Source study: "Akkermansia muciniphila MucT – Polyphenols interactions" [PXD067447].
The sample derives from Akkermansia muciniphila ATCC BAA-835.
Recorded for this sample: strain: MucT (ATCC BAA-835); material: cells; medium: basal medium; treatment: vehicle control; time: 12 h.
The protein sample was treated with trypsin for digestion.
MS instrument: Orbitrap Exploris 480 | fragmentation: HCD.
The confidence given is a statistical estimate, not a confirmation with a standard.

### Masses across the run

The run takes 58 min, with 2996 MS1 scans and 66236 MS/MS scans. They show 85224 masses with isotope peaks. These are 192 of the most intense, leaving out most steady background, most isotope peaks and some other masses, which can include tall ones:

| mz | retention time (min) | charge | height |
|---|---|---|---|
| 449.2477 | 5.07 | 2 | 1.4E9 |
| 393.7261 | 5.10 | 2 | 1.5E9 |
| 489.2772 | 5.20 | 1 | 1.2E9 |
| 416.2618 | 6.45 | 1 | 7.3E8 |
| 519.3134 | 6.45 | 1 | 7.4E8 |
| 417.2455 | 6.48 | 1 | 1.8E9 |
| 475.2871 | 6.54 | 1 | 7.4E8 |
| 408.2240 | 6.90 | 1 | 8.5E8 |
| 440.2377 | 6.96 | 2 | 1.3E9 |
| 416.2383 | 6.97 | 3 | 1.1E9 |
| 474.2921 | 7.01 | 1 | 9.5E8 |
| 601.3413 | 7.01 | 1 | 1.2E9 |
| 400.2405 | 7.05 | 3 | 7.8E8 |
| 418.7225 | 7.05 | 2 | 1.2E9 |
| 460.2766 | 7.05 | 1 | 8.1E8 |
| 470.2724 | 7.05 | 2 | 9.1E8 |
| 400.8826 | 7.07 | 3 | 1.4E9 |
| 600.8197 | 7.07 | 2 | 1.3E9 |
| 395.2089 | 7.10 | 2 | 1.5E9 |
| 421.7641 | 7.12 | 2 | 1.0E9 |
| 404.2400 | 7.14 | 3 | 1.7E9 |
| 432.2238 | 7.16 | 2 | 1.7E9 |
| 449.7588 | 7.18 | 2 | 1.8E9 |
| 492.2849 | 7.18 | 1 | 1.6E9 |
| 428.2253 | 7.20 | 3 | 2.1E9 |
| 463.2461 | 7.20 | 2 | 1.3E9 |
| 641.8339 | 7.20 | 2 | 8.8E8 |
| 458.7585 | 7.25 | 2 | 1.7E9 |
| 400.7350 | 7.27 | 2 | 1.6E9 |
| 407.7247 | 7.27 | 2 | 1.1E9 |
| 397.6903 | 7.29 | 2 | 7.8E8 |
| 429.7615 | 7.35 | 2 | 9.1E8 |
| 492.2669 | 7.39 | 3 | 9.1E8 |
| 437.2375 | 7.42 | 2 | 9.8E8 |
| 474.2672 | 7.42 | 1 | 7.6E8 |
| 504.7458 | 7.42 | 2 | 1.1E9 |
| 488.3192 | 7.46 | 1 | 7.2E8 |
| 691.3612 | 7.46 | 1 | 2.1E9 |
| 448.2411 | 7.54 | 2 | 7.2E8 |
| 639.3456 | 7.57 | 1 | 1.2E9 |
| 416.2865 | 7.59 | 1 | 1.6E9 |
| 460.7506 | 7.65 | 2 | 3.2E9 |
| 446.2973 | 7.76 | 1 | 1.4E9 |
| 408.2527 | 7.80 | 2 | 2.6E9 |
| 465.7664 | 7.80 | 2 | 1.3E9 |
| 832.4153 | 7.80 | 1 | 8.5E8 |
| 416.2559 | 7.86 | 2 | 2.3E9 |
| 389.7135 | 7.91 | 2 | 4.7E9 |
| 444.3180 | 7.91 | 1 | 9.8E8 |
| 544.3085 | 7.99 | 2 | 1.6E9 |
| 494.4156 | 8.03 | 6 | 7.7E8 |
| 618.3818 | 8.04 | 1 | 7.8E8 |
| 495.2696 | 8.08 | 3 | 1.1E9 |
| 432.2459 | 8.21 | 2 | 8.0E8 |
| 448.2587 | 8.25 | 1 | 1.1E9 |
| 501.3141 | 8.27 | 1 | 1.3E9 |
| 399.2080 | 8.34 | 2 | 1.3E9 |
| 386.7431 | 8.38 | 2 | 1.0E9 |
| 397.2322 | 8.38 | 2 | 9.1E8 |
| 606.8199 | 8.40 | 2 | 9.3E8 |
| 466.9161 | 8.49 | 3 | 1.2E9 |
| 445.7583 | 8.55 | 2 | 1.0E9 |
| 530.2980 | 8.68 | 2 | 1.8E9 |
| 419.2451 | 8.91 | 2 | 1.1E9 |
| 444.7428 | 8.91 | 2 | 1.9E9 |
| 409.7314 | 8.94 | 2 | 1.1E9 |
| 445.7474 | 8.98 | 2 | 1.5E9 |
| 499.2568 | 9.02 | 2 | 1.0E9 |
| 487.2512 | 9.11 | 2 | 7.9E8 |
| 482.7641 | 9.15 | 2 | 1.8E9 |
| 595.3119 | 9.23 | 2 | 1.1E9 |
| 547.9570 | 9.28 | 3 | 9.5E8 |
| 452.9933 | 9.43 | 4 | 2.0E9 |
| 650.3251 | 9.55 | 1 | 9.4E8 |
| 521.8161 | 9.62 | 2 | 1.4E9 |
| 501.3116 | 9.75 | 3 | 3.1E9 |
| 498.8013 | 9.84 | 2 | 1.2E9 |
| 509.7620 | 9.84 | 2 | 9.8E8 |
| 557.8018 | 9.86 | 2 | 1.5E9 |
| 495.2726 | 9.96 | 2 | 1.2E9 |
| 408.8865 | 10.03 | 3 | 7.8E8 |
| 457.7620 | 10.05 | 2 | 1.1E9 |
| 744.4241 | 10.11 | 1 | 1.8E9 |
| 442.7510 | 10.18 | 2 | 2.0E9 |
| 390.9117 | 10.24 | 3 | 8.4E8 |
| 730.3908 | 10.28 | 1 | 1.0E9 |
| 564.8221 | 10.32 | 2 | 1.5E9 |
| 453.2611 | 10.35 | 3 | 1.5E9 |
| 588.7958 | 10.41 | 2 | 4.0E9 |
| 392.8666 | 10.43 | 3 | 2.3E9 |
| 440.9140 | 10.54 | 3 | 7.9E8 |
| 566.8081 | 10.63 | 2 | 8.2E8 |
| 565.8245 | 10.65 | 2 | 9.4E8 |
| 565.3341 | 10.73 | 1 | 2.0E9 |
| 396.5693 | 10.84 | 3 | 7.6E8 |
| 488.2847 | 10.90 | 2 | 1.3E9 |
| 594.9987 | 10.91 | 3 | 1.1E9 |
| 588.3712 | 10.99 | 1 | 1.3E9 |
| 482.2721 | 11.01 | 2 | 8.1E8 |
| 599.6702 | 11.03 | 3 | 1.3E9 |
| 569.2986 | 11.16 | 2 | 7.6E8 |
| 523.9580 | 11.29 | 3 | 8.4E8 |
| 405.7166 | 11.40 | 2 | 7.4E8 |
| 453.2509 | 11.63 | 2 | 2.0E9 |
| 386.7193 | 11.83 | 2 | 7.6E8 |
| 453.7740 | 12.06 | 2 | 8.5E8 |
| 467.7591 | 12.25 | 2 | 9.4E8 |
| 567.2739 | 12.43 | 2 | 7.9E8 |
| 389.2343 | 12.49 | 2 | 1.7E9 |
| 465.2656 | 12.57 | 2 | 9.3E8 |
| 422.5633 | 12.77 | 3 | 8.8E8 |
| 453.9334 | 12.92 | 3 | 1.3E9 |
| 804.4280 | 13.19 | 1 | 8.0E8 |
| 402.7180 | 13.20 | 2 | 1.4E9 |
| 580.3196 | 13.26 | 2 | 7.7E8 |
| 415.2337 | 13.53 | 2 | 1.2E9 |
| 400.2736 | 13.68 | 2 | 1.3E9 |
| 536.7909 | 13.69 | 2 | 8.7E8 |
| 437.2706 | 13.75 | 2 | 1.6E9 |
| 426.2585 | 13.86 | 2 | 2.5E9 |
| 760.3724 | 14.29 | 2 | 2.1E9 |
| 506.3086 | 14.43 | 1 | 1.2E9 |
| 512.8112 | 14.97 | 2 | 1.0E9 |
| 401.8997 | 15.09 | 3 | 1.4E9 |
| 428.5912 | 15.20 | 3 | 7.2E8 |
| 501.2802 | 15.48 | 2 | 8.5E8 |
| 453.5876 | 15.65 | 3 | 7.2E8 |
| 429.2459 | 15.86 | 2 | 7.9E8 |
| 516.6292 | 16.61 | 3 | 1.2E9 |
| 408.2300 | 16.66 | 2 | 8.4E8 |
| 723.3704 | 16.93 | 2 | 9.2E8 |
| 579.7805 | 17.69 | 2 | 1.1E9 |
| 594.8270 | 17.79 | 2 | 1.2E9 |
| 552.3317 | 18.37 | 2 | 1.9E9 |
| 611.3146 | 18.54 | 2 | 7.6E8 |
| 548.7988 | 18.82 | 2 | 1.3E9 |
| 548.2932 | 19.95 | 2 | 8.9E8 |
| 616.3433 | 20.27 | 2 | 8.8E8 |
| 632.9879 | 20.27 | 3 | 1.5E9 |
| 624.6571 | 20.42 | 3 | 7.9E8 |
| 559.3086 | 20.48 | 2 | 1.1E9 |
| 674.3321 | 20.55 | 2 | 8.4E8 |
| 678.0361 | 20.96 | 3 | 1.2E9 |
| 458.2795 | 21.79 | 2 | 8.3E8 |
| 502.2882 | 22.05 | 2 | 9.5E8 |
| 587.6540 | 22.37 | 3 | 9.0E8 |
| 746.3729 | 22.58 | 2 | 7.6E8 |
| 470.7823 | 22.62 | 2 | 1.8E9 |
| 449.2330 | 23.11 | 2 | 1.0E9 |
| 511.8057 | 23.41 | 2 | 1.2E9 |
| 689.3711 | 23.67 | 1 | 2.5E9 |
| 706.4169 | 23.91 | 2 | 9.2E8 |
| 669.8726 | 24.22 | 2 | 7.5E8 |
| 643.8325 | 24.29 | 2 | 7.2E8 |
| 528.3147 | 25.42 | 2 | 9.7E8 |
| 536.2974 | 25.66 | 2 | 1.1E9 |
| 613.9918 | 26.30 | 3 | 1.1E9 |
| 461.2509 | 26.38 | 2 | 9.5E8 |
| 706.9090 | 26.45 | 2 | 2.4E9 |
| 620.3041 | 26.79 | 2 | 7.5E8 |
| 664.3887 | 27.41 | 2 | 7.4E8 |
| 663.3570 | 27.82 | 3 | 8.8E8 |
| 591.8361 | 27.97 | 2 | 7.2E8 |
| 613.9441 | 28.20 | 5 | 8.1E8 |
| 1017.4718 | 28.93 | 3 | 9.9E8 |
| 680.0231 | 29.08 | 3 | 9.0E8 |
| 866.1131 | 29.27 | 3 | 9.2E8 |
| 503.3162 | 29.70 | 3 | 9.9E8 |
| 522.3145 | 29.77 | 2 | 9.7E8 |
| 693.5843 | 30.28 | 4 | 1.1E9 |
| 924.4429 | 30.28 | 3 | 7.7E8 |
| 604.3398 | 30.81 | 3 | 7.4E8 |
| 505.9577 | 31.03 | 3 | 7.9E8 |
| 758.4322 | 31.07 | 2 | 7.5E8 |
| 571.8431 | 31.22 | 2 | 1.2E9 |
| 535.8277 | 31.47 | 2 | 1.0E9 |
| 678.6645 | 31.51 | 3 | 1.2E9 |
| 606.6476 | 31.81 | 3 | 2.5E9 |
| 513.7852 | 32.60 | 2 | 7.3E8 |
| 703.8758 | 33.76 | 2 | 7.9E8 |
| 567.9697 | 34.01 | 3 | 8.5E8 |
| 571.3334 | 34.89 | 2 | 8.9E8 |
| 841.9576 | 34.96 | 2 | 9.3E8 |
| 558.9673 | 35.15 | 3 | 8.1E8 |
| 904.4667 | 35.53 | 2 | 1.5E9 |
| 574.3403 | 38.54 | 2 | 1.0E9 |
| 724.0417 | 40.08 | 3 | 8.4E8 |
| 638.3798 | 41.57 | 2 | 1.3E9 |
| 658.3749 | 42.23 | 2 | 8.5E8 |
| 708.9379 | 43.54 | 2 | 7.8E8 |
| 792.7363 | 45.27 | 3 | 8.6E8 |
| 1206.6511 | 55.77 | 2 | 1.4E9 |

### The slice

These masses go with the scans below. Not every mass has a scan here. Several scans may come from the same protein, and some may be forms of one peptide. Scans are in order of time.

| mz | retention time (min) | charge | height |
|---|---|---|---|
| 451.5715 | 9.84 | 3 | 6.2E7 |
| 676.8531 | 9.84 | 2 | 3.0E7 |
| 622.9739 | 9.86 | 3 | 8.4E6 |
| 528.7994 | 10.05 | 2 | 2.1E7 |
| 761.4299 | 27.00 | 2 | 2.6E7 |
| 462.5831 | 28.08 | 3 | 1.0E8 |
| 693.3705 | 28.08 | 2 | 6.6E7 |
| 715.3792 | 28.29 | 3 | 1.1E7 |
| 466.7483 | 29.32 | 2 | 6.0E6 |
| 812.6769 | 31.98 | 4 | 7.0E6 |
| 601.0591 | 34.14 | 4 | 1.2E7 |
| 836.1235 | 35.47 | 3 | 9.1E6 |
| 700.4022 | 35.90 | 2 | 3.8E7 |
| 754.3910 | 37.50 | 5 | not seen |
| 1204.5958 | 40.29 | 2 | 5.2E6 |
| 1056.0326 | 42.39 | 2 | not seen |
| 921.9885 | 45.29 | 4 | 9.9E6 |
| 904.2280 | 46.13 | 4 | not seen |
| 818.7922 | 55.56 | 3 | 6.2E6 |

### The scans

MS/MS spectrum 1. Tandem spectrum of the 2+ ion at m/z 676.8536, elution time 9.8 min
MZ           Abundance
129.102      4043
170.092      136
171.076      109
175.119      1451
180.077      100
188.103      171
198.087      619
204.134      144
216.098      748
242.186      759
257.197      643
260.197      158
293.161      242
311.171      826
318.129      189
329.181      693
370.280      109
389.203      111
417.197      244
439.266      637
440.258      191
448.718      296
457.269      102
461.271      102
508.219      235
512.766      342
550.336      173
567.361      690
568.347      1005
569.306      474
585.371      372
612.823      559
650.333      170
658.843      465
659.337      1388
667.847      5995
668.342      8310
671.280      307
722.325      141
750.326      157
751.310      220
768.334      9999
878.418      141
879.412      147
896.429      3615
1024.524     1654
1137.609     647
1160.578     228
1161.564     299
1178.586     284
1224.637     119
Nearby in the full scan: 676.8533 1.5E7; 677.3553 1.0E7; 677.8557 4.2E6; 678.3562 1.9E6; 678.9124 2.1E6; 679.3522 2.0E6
Interpreted peaks:
175.119: y1
188.103: a2
198.087: b2-18
216.098: b2
242.186: int. LK
257.197: int. KK
311.171: b3-18
329.181: b3
370.280: int. LKK
439.266: b4-18
448.718: y7^2+
508.219: y4
512.766: y8^2+
567.361: b5-18
568.347: b5-17
569.306: y9^2+
585.371: b5
612.823: y10^2+
667.847: precursor-18^2+
668.342: precursor-17^2+
671.280: y5
750.326: y6-18
751.310: y6-17
768.334: y6
878.418: y7-18
896.429: y7
1024.524: y8
1137.609: y9
1160.578: b10-18
1161.564: b10-17
1178.586: b10
1224.637: y10
Shortlist:
* QSLKKPYSMDR [confident]
Protein: Argininosuccinate synthase (argG, B2UP27)

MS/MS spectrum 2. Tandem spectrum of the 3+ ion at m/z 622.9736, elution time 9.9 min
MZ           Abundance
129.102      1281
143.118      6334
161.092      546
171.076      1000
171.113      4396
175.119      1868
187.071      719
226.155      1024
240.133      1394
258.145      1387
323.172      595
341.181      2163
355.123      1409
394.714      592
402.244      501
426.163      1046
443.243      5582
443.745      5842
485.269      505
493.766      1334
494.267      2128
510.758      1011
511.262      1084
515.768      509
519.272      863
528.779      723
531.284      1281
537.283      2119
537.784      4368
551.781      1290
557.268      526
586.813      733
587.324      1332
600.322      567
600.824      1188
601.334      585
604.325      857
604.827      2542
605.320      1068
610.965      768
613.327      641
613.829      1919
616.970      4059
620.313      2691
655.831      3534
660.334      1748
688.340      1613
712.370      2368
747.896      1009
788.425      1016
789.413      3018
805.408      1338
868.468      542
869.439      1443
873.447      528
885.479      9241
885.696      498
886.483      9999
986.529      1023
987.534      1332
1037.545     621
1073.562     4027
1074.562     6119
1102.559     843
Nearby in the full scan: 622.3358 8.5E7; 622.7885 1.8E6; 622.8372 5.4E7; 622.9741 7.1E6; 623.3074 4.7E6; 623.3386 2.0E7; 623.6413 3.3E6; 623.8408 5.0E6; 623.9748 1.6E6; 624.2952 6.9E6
Interpreted peaks:
175.119: y1
187.071: b2
355.123: b4-18
402.244: y3
426.163: b5-18
551.781: y11^2+
616.970: precursor-18^3+
620.313: y12^2+
655.831: y13^2+
688.340: y6
712.370: y14^2+
747.896: y15^2+
805.408: y16^2+
869.439: y18^2+
873.447: y8
1102.559: y11
Shortlist:
* EGADAIAHGATGKGNDQVR [confident]
Protein: Argininosuccinate synthase (argG, B2UP27)
Probably mixed in: AVSTPKENIER, charge 2, m/z 622.34; its peaks: b2 171.113, b3 258.145, y4 531.284, y5 660.334, y6 788.425, y7 885.479, y8 986.529, y9 1073.562

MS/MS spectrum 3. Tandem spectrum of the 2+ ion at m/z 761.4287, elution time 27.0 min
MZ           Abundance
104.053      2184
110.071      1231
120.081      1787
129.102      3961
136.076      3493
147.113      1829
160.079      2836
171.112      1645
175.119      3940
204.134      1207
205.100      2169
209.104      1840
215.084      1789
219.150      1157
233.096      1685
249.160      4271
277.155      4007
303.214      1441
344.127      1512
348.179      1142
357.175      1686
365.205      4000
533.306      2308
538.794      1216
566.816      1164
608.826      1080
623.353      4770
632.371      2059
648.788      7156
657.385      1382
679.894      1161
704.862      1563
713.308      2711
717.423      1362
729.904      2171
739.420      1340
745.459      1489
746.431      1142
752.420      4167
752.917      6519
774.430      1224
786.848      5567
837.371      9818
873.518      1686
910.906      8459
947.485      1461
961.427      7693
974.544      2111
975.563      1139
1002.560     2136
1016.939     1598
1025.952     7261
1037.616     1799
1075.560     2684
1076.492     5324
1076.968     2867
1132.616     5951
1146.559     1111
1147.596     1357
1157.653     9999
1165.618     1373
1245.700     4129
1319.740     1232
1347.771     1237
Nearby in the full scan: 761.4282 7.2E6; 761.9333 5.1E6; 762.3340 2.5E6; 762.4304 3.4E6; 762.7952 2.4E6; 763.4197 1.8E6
Interpreted peaks:
129.102: y1-18
136.076: imm(Y)
147.113: y1
249.160: a2
277.155: b2
566.816: y11^2+
623.353: y12^2+
679.894: y13^2+
752.420: precursor-18^2+
752.917: precursor-17^2+
774.430: y7
974.544: y9
975.563: b9
1132.616: y11
1245.700: y12
Shortlist:
* YLLGTSIARPCISK [confident]
Protein: Argininosuccinate synthase (argG, B2UP27)

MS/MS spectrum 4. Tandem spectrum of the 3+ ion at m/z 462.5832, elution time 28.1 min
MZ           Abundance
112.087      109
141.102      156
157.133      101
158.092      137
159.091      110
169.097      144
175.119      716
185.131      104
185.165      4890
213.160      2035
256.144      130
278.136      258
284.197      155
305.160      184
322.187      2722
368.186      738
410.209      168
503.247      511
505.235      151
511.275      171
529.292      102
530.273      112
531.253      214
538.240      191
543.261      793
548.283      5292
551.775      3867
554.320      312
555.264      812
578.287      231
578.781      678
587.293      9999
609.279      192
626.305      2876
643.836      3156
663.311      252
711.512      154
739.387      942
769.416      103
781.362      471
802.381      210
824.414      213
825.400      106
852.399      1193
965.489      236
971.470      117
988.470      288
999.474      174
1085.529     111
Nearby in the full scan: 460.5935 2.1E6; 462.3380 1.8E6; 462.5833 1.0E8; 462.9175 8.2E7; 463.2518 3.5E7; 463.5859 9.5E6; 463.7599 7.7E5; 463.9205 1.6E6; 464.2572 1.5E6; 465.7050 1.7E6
Interpreted peaks:
112.087: imm(R-17)
141.102: int. AP-28
158.092: y1-17
159.091: imm(W)
169.097: int. AP
175.119: y1
185.165: a2
213.160: b2
284.197: b3
305.160: y2-17
322.187: y2
368.186: y8^3+
410.209: y6^2+
503.247: y7^2+
511.275: int. APWR
530.273: y4-18
531.253: y4-17
543.261: y8-17^2+
548.283: y4
551.775: y8^2+
555.264: int. PWRD
578.287: y9-18^2+
578.781: y9-17^2+
587.293: y9^2+
643.836: y10^2+
663.311: y5
781.362: int. PWRDPE
802.381: y6-17
988.470: y7-17
Shortlist:
* VIAPWRDPEFR [confident]
Protein: Argininosuccinate synthase (argG, B2UP27)

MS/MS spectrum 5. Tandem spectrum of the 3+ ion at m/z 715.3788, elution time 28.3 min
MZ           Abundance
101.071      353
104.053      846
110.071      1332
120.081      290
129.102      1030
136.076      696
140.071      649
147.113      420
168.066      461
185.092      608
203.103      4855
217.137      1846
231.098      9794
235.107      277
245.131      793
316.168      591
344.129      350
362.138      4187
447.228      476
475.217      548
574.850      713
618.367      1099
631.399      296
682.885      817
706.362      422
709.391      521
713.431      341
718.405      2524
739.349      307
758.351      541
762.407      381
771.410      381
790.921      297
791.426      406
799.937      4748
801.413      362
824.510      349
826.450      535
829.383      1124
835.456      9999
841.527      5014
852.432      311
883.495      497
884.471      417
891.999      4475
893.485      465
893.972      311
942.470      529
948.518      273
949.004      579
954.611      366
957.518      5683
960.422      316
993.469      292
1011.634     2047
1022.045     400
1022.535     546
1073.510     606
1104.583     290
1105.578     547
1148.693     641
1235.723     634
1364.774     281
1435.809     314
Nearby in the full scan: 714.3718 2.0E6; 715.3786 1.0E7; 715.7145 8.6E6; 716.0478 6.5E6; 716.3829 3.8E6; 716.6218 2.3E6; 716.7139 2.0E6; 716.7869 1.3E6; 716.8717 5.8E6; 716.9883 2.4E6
Interpreted peaks:
101.071: imm(Q)
104.053: imm(M)
110.071: imm(H)
129.102: y1-18
136.076: imm(Y)
147.113: y1
203.103: a2
217.137: int. MI-28
231.098: b2
235.107: int. AY
245.131: int. MI
316.168: int. MIA
344.129: b3-18
362.138: b3
574.850: y10^2+
618.367: y11^2+
682.885: y12^2+
718.405: y13^2+
791.426: y14-17^2+
799.937: y14^2+
826.450: y15-18^2+
835.456: y15^2+
841.527: y7
891.999: y16^2+
948.518: y17-18^2+
949.004: y17-17^2+
954.611: y8
957.518: y17^2+
1011.634: y9
1022.045: y18^2+
1148.693: y10
1235.723: y11
1364.774: y12
1435.809: y13
Shortlist:
* TEMIAYAESHGIPIRQSLK [confident]
Protein: Argininosuccinate synthase (argG, B2UP27)

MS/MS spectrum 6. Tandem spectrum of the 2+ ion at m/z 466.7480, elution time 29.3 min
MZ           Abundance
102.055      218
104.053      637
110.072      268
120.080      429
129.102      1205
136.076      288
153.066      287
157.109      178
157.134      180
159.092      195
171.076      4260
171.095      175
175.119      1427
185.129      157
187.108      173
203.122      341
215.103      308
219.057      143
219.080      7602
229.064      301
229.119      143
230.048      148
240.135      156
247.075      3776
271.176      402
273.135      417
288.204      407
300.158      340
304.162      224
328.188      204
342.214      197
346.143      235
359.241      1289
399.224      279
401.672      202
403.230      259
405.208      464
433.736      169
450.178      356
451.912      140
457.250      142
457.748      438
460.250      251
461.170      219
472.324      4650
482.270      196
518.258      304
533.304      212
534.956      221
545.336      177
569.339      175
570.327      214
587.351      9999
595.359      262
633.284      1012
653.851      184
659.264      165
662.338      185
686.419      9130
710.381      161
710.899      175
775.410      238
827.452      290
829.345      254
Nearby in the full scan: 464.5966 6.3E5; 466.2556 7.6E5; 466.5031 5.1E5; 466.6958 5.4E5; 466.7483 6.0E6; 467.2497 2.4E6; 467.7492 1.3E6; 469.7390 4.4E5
Interpreted peaks:
104.053: imm(M)
157.109: y1-18
157.134: int. LA-28
175.119: y1
185.129: int. LA
187.108: int. VD-28
215.103: int. VD
219.080: a2
229.064: b2-18
229.119: int. DL
247.075: b2
271.176: y2-17
288.204: y2
328.188: int. VDL
342.214: y3-17
346.143: b3
359.241: y3
399.224: int. VDLA
461.170: b4
472.324: y4
569.339: y5-18
570.327: y5-17
587.351: y5
686.419: y6
Shortlist:
* DMVDLAIR [confident]
Protein: Argininosuccinate synthase (argG, B2UP27)

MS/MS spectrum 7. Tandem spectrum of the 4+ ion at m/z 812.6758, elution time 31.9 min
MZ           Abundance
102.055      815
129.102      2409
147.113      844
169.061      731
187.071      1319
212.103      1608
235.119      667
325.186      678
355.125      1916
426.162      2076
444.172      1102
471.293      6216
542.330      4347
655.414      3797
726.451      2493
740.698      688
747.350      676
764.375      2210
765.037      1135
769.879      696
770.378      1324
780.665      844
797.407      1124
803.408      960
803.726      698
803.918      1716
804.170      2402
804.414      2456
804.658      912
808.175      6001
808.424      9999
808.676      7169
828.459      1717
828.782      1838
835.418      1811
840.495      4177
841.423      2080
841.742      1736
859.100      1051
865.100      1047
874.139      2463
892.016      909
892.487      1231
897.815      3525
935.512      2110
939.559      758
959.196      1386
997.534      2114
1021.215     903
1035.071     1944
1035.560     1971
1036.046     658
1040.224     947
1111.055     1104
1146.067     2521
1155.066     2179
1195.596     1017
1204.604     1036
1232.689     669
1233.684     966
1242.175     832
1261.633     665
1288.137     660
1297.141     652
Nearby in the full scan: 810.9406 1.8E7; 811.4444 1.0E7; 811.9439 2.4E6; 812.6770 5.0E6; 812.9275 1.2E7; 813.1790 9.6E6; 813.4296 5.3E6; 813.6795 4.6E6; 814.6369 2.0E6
Interpreted peaks:
102.055: a1
129.102: y1-18
147.113: y1
169.061: b2-18
187.071: b2
212.103: int. PN
325.186: int. PNI
355.125: b4-18
426.162: b5-18
444.172: b5
471.293: y4
542.330: y5
655.414: y6
726.451: y7
747.350: b8-18
770.378: b23^3+
803.408: b24^3+
808.175: precursor-18^4+
808.424: precursor-17^4+
808.676: precursor-17^4+ isotope
828.459: y24^3+
840.495: y8
841.423: b25^3+
865.100: b26^3+
874.139: y25^3+
892.016: y16^2+
897.815: y26^3+
935.512: y27^3+
939.559: y9
959.196: y28^3+
997.534: y29^3+
1021.215: y30^3+
1035.071: y19^2+
1040.224: y31^3+
1146.067: b23-18^2+
1155.066: b23^2+
1195.596: b24-18^2+
1204.604: b24^2+
1242.175: y24^2+
1261.633: b25^2+
1288.137: b26-18^2+
1297.141: b26^2+
Shortlist:
* EGADAIAHGATGKGNDQVRFELAVNALAPNIK [confident]
Protein: Argininosuccinate synthase (argG, B2UP27)

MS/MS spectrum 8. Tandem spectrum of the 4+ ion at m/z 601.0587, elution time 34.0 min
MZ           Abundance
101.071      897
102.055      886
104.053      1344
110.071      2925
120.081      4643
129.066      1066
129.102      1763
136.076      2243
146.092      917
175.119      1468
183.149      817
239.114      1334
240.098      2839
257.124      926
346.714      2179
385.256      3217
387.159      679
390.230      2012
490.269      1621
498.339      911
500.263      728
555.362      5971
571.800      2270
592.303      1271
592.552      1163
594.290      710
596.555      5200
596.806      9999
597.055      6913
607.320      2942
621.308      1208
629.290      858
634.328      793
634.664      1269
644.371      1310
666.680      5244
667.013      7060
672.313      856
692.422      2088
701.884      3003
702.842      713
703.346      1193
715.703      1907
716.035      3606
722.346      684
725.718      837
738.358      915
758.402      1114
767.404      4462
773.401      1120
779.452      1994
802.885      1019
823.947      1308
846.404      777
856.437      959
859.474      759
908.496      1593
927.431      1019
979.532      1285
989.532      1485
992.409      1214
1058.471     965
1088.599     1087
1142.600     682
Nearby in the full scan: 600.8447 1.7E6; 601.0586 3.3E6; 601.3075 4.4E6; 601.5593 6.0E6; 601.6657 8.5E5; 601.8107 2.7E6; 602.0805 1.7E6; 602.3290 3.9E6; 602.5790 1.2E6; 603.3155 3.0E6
Interpreted peaks:
101.071: a1
102.055: imm(E)
104.053: imm(M)
110.071: imm(H)
120.081: imm(F)
136.076: imm(Y)
175.119: y1
239.114: b2-18
240.098: b2-17
257.124: b2
346.714: y6^2+
385.256: y3
390.230: y7^2+
490.269: y9^2+
498.339: y4
500.263: y18^4+
555.362: y5
571.800: y10^2+
596.555: precursor-18^4+
596.806: precursor-17^4+
597.055: precursor-17^4+ isotope
607.320: y11^2+
621.308: b11-18^2+
634.328: y17^3+
634.664: y17^3+ isotope
666.680: y18^3+
667.013: y18^3+ isotope
672.313: int. PGRTEM
692.422: y6
702.842: b12-18^2+
703.346: b12-18^2+ isotope
715.703: y19^3+
716.035: y19^3+ isotope
738.358: b13-18^2+
779.452: y7
802.885: b14-18^2+
846.404: b15-18^2+
908.496: y8
927.431: b8-17
979.532: y9
1058.471: b9-17
1142.600: y10
Shortlist:
* QQFPGRTEMIAYAESHGIPIR [confident]
Protein: Argininosuccinate synthase (argG, B2UP27)

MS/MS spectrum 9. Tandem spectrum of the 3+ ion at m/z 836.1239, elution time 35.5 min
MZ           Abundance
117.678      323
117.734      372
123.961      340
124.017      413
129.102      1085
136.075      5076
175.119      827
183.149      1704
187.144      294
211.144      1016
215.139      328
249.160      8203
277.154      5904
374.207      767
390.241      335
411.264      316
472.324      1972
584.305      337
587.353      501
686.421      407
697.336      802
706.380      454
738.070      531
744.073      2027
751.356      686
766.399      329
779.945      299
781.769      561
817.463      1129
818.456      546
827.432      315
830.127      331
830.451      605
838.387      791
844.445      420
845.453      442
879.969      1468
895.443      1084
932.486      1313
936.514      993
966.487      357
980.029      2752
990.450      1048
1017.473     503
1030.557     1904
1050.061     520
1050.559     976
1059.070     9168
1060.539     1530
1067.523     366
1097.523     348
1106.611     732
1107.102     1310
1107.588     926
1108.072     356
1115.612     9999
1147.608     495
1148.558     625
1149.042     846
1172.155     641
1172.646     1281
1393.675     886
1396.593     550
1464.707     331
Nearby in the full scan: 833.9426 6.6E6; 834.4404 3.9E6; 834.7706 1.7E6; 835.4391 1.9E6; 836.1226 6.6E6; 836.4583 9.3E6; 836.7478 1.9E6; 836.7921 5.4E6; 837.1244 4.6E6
Compared with scan 3, the neutral mass is about 984.51 Da heavier. Shared peaks include that scan's b2. Moved by the same mass, divided by the ion's charge: scan 3's y11^2+ to 1059.070 (y19^2+ here), y12^2+ to 1115.612 (y20^2+ here), y13^2+ to 1172.155 (y21^2+ here).
Interpreted peaks:
136.075: imm(Y)
175.119: y1
249.160: a2
277.154: b2
390.241: b3
472.324: y4
587.353: y5
686.421: y6
706.380: y19^3+
744.073: y20^3+
766.399: y13^2+
781.769: y21^3+
817.463: y7
830.127: precursor-18^3+
830.451: precursor-17^3+
844.445: y14^2+
845.453: b15^2+
879.969: y15^2+
932.486: y8
936.514: y16^2+
980.029: y17^2+
1030.557: y18^2+
1050.061: y19-18^2+
1050.559: y19-17^2+
1059.070: y19^2+
1106.611: y20-18^2+
1107.102: y20-17^2+
1115.612: y20^2+
1147.608: y10
1172.155: y21^2+
1172.646: y21^2+ isotope
Shortlist:
* YLLGTSIARPC(+71.04)ISKDMVDLAIR [likely]
Protein: Argininosuccinate synthase (argG, B2UP27), if the peptide is right

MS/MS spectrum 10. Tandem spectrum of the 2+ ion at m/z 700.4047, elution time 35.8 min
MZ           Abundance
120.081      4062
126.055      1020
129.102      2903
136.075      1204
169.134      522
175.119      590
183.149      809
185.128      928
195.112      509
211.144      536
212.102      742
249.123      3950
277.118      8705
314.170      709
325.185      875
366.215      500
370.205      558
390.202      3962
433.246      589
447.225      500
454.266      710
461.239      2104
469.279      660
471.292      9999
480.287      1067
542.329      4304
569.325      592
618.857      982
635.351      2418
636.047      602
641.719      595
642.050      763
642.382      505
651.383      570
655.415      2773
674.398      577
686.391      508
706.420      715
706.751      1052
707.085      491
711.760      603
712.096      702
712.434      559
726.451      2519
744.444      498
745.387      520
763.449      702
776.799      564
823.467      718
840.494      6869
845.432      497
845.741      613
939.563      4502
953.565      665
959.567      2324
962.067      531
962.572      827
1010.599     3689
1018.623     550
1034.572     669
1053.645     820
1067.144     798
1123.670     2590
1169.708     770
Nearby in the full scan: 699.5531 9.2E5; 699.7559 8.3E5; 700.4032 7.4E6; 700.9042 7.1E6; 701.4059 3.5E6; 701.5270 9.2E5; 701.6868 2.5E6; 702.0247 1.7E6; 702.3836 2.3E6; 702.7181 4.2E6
Relative to scan 7, this peptide measures about 1847.88 Da lighter. Recurring here: scan 7's y4, y5, y6, y7, y8 and y9.
Interpreted peaks:
120.081: imm(F)
129.102: y1-18
185.128: int. LA
212.102: int. PN
249.123: a2
277.118: b2
314.170: int. ELA
325.185: int. PNI
370.205: int. NALA
390.202: b3
433.246: a4
454.266: y4-17
461.239: b4
471.292: y4
542.329: y5
655.415: y6
726.451: y7
745.387: b7
823.467: y8-17
840.494: y8
939.563: y9
1010.599: y10
Shortlist:
* FELAVNALAPNIK [confident]
Protein: Argininosuccinate synthase (argG, B2UP27)

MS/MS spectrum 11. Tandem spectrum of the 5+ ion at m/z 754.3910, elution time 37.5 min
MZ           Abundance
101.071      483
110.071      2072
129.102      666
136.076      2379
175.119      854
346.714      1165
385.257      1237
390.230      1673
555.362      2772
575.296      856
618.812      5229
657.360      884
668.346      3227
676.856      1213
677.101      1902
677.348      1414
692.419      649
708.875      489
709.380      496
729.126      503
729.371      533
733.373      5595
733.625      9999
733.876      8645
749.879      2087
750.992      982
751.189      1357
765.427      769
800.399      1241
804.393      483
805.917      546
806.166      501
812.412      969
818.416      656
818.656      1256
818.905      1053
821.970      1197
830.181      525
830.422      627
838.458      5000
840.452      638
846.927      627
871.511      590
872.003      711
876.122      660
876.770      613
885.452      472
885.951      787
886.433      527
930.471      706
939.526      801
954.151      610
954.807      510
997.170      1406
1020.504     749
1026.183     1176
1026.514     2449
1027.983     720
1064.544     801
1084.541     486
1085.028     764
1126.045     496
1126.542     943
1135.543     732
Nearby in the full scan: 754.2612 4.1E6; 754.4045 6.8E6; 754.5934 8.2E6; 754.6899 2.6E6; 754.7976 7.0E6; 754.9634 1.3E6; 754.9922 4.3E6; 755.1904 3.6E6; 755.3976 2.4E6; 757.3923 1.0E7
Compared with scan 8, this peptide measures about 1366.71 Da heavier. Shared peaks include scan 8's y1, y3, y5, y6, y6^2+ and y7^2+.
Interpreted peaks:
101.071: imm(Q)
110.071: imm(H)
136.076: imm(Y)
175.119: y1
346.714: y6^2+
385.257: y3
390.230: y7^2+
555.362: y5
692.419: y6
750.992: precursor-17^5+
751.189: precursor-17^5+ isotope
812.412: b13^2+
838.458: b7
876.122: b22^3+
885.951: b14^2+
930.471: b23^3+
954.151: b24^3+
997.170: b25^3+
1026.183: b26^3+
1026.514: b26^3+ isotope
1064.544: b9
Shortlist:
* VIAPWRDPEFRQQFPGRTEMIAYAESHGIPIR [probable]
Protein: Argininosuccinate synthase (argG, B2UP27)

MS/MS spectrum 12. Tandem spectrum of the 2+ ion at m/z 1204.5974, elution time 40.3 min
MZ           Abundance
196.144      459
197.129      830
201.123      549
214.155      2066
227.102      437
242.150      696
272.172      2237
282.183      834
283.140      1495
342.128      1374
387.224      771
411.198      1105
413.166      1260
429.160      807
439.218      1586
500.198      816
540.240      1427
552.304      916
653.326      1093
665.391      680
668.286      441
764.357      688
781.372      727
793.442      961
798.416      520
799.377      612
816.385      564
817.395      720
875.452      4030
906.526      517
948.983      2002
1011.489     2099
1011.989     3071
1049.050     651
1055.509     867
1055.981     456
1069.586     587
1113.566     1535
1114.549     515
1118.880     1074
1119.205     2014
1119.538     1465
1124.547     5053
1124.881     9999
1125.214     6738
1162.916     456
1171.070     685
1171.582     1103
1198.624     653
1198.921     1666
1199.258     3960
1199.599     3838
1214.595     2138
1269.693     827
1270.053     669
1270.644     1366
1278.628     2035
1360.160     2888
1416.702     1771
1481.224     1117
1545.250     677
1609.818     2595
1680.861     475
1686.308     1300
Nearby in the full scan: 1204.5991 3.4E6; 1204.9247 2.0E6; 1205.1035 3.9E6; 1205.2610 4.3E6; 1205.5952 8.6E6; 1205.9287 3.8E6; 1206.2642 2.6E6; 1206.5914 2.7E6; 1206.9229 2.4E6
Interpreted peaks:
201.123: b2
282.183: b3-18
387.224: b4
439.218: y3
552.304: y4
665.391: y5
781.372: b8-18
793.442: y6
799.377: b8
906.526: y7
1011.489: y17^2+
1011.989: y17^2+ isotope
1069.586: y8
1198.624: y9
1269.693: y10
1609.818: y13
1680.861: y14
Shortlist:
* LSVSPEDAPDQAEYIQLLYEK [possible]
* LSVSPEDAPDQAEYIQILYEK [possible]
I/L variants: identical fragment masses.
Protein: Argininosuccinate synthase (argG, B2UP27)

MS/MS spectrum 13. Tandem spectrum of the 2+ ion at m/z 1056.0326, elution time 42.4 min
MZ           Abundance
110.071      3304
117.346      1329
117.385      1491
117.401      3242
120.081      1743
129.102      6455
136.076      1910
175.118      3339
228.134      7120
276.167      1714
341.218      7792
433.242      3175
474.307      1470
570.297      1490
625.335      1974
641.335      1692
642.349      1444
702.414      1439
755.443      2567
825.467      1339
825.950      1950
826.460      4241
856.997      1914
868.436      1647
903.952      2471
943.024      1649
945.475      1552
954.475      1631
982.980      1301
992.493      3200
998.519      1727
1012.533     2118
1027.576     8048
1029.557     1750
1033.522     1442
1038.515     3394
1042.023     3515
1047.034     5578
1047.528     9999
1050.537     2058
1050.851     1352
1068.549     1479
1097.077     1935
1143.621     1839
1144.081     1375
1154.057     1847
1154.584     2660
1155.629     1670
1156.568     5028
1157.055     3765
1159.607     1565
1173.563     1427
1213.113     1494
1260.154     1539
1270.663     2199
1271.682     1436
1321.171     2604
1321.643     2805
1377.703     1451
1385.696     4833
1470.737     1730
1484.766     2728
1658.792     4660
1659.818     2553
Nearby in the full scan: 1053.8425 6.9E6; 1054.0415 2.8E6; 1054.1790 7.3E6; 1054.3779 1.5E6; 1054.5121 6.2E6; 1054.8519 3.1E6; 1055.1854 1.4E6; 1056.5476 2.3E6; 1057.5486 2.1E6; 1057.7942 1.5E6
Interpreted peaks:
110.071: imm(H)
129.102: y1-18
433.242: y5
570.297: y6
641.335: y7
825.467: y9
825.950: y17^2+
868.436: b17^2+
903.952: b18^2+
945.475: b19-18^2+
954.475: b19^2+
982.980: b20^2+
998.519: y20^2+
1047.034: precursor-18^2+
1047.528: precursor-17^2+
1050.537: y12-18
1068.549: y12
1470.737: b14
Shortlist:
* DMVDLAIREGADAIAHGATGK [confident]
Protein: Argininosuccinate synthase (argG, B2UP27)

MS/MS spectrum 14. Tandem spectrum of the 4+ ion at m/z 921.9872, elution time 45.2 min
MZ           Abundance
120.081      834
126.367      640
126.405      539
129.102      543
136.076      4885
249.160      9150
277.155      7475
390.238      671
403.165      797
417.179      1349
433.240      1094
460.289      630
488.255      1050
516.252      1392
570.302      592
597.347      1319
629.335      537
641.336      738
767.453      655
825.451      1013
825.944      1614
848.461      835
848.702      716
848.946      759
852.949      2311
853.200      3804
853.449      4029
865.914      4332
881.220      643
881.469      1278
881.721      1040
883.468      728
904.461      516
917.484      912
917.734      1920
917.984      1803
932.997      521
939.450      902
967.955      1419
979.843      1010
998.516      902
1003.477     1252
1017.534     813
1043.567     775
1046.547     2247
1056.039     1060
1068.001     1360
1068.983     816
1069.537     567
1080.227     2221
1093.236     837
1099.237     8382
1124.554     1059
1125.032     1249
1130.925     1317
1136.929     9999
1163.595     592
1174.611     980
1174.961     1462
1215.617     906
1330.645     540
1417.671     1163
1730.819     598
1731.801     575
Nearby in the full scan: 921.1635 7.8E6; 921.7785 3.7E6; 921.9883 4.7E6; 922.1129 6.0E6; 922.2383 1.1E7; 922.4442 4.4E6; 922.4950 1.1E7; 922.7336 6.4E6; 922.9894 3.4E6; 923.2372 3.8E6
Against scan 13, the neutral mass is about 1573.87 Da heavier. The peaks in common include that scan's y5, y6, y7, y9, y17^2+ and y20^2+.
Interpreted peaks:
129.102: y1-18
136.076: imm(Y)
249.160: a2
277.155: b2
390.238: b3
433.240: y5
570.302: y6
641.336: y7
825.451: y9
825.944: y17^2+
852.949: y33^4+
853.200: y33^4+ isotope
853.449: y33^4+ 2nd isotope
881.220: y34^4+
881.469: y34^4+ isotope
881.721: y34^4+ 2nd isotope
883.468: y18^2+
917.484: precursor-18^4+
917.734: precursor-17^4+
917.984: precursor-17^4+ isotope
932.997: y19^2+
979.843: y28^3+
998.516: y20^2+
1017.534: y29^3+
1046.547: y30^3+
1056.039: y21^2+
1080.227: y31^3+
1099.237: y32^3+
1136.929: y33^3+
1163.595: y23^2+
1174.611: y34^3+
Shortlist:
* YLLGTSIARPC(+71.04)ISKDMVDLAIREGADAIAHGATGK [likely]
Protein: Argininosuccinate synthase (argG, B2UP27), if the peptide is right

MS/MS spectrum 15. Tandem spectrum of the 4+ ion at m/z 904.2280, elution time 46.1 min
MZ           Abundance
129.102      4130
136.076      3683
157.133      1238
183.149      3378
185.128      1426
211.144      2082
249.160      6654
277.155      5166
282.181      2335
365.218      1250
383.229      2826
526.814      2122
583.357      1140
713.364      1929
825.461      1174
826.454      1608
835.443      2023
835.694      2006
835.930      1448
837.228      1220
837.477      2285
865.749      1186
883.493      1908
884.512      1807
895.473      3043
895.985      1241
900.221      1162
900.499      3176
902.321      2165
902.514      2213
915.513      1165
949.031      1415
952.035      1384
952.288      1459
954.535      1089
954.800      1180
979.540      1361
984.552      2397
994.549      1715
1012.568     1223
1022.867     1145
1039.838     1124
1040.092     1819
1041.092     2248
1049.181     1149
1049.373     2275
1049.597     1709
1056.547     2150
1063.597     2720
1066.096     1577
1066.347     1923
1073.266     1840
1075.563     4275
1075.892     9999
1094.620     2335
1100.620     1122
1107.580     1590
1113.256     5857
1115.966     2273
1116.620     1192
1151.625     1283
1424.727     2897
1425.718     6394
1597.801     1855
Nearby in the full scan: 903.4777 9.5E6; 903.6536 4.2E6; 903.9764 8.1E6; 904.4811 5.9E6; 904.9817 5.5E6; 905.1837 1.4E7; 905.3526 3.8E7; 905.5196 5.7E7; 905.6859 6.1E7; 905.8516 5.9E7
Interpreted peaks:
129.102: y1-18
136.076: imm(Y)
249.160: a2
277.155: b2
825.461: y9
1022.867: y30^3+
1056.547: y31^3+
1075.563: y32^3+
1075.892: y32^3+ isotope
1113.256: y33^3+
1424.727: y28-18^2+
Shortlist:
* YLLGTSIARPCISKDMVDLAIREGADAIAHGATGK [possible]
Protein: Argininosuccinate synthase (argG, B2UP27), if the peptide is right

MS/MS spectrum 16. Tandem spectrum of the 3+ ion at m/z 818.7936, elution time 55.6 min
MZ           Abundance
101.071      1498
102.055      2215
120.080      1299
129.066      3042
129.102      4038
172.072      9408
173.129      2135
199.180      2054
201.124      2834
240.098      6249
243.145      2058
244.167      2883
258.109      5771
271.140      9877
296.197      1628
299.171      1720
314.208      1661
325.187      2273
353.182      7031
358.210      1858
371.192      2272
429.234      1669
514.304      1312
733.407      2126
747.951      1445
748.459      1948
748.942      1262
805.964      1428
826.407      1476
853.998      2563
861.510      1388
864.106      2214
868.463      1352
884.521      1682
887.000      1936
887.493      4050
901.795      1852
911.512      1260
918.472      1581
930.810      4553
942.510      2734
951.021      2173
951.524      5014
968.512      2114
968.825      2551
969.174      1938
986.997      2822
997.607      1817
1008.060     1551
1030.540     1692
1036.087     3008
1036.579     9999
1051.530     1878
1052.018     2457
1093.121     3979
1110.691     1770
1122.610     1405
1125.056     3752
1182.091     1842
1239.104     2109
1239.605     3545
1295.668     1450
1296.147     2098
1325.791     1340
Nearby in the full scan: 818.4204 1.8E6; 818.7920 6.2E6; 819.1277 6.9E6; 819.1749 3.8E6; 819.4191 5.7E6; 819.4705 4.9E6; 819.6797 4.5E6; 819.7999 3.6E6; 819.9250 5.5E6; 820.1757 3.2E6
Interpreted peaks:
101.071: imm(Q)
102.055: imm(E)
129.102: y1-18
172.072: b2
243.145: a3
244.167: y2
271.140: b3
299.171: int. GIQ
358.210: y3
514.304: y5
747.951: y14^2+
748.459: y14^2+ isotope
884.521: y8
887.000: y16^2+
942.510: y17-17^2+
951.021: y17^2+
997.607: y9
1036.087: y19^2+
1110.691: y10
Shortlist:
* GNVIGIQYDGLDVLLKELGVNPK [confident]
Protein: Argininosuccinate synthase (argG, B2UP27)

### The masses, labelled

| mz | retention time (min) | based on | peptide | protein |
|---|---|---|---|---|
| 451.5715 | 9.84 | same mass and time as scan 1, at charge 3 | QSLKKPYSMDR | argG |
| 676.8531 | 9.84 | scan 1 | QSLKKPYSMDR | argG |
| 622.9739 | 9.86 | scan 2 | EGADAIAHGATGKGNDQVR | argG |
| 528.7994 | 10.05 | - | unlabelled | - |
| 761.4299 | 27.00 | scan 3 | YLLGTSIARPCISK | argG |
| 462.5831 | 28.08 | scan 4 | VIAPWRDPEFR | argG |
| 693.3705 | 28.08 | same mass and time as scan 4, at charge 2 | VIAPWRDPEFR | argG |
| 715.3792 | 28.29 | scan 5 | TEMIAYAESHGIPIRQSLK | argG |
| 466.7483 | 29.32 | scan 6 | DMVDLAIR | argG |
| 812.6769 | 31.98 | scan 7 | EGADAIAHGATGKGNDQVRFELAVNALAPNIK | argG |
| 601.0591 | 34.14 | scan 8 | QQFPGRTEMIAYAESHGIPIR | argG |
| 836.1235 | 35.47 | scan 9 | YLLGTSIARPC(+71.04)ISKDMVDLAIR (uncertain) | argG, if the peptide is right |
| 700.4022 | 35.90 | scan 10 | FELAVNALAPNIK | argG |
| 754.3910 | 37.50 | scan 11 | VIAPWRDPEFRQQFPGRTEMIAYAESHGIPIR | argG |
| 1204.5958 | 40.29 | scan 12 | LSVSPEDAPDQAEYIQLLYEK (I or L uncertain) | argG |
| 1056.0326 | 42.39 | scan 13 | DMVDLAIREGADAIAHGATGK | argG |
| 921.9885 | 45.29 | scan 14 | YLLGTSIARPC(+71.04)ISKDMVDLAIREGADAIAHGATGK (uncertain) | argG, if the peptide is right |
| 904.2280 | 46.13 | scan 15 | YLLGTSIARPCISKDMVDLAIREGADAIAHGATGK (uncertain) | argG, if the peptide is right |
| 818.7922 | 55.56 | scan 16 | GNVIGIQYDGLDVLLKELGVNPK | argG |

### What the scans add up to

- Scans 1, 2, 3, 4, 5, 6, 7, 8, 10, 11, 12, 13 and 16: 13 peptides of Argininosuccinate synthase (argG, B2UP27). These scans cover residues 84-180 and 210-253 of its 430 residues. Scans 9, 14 and 15 may belong here too.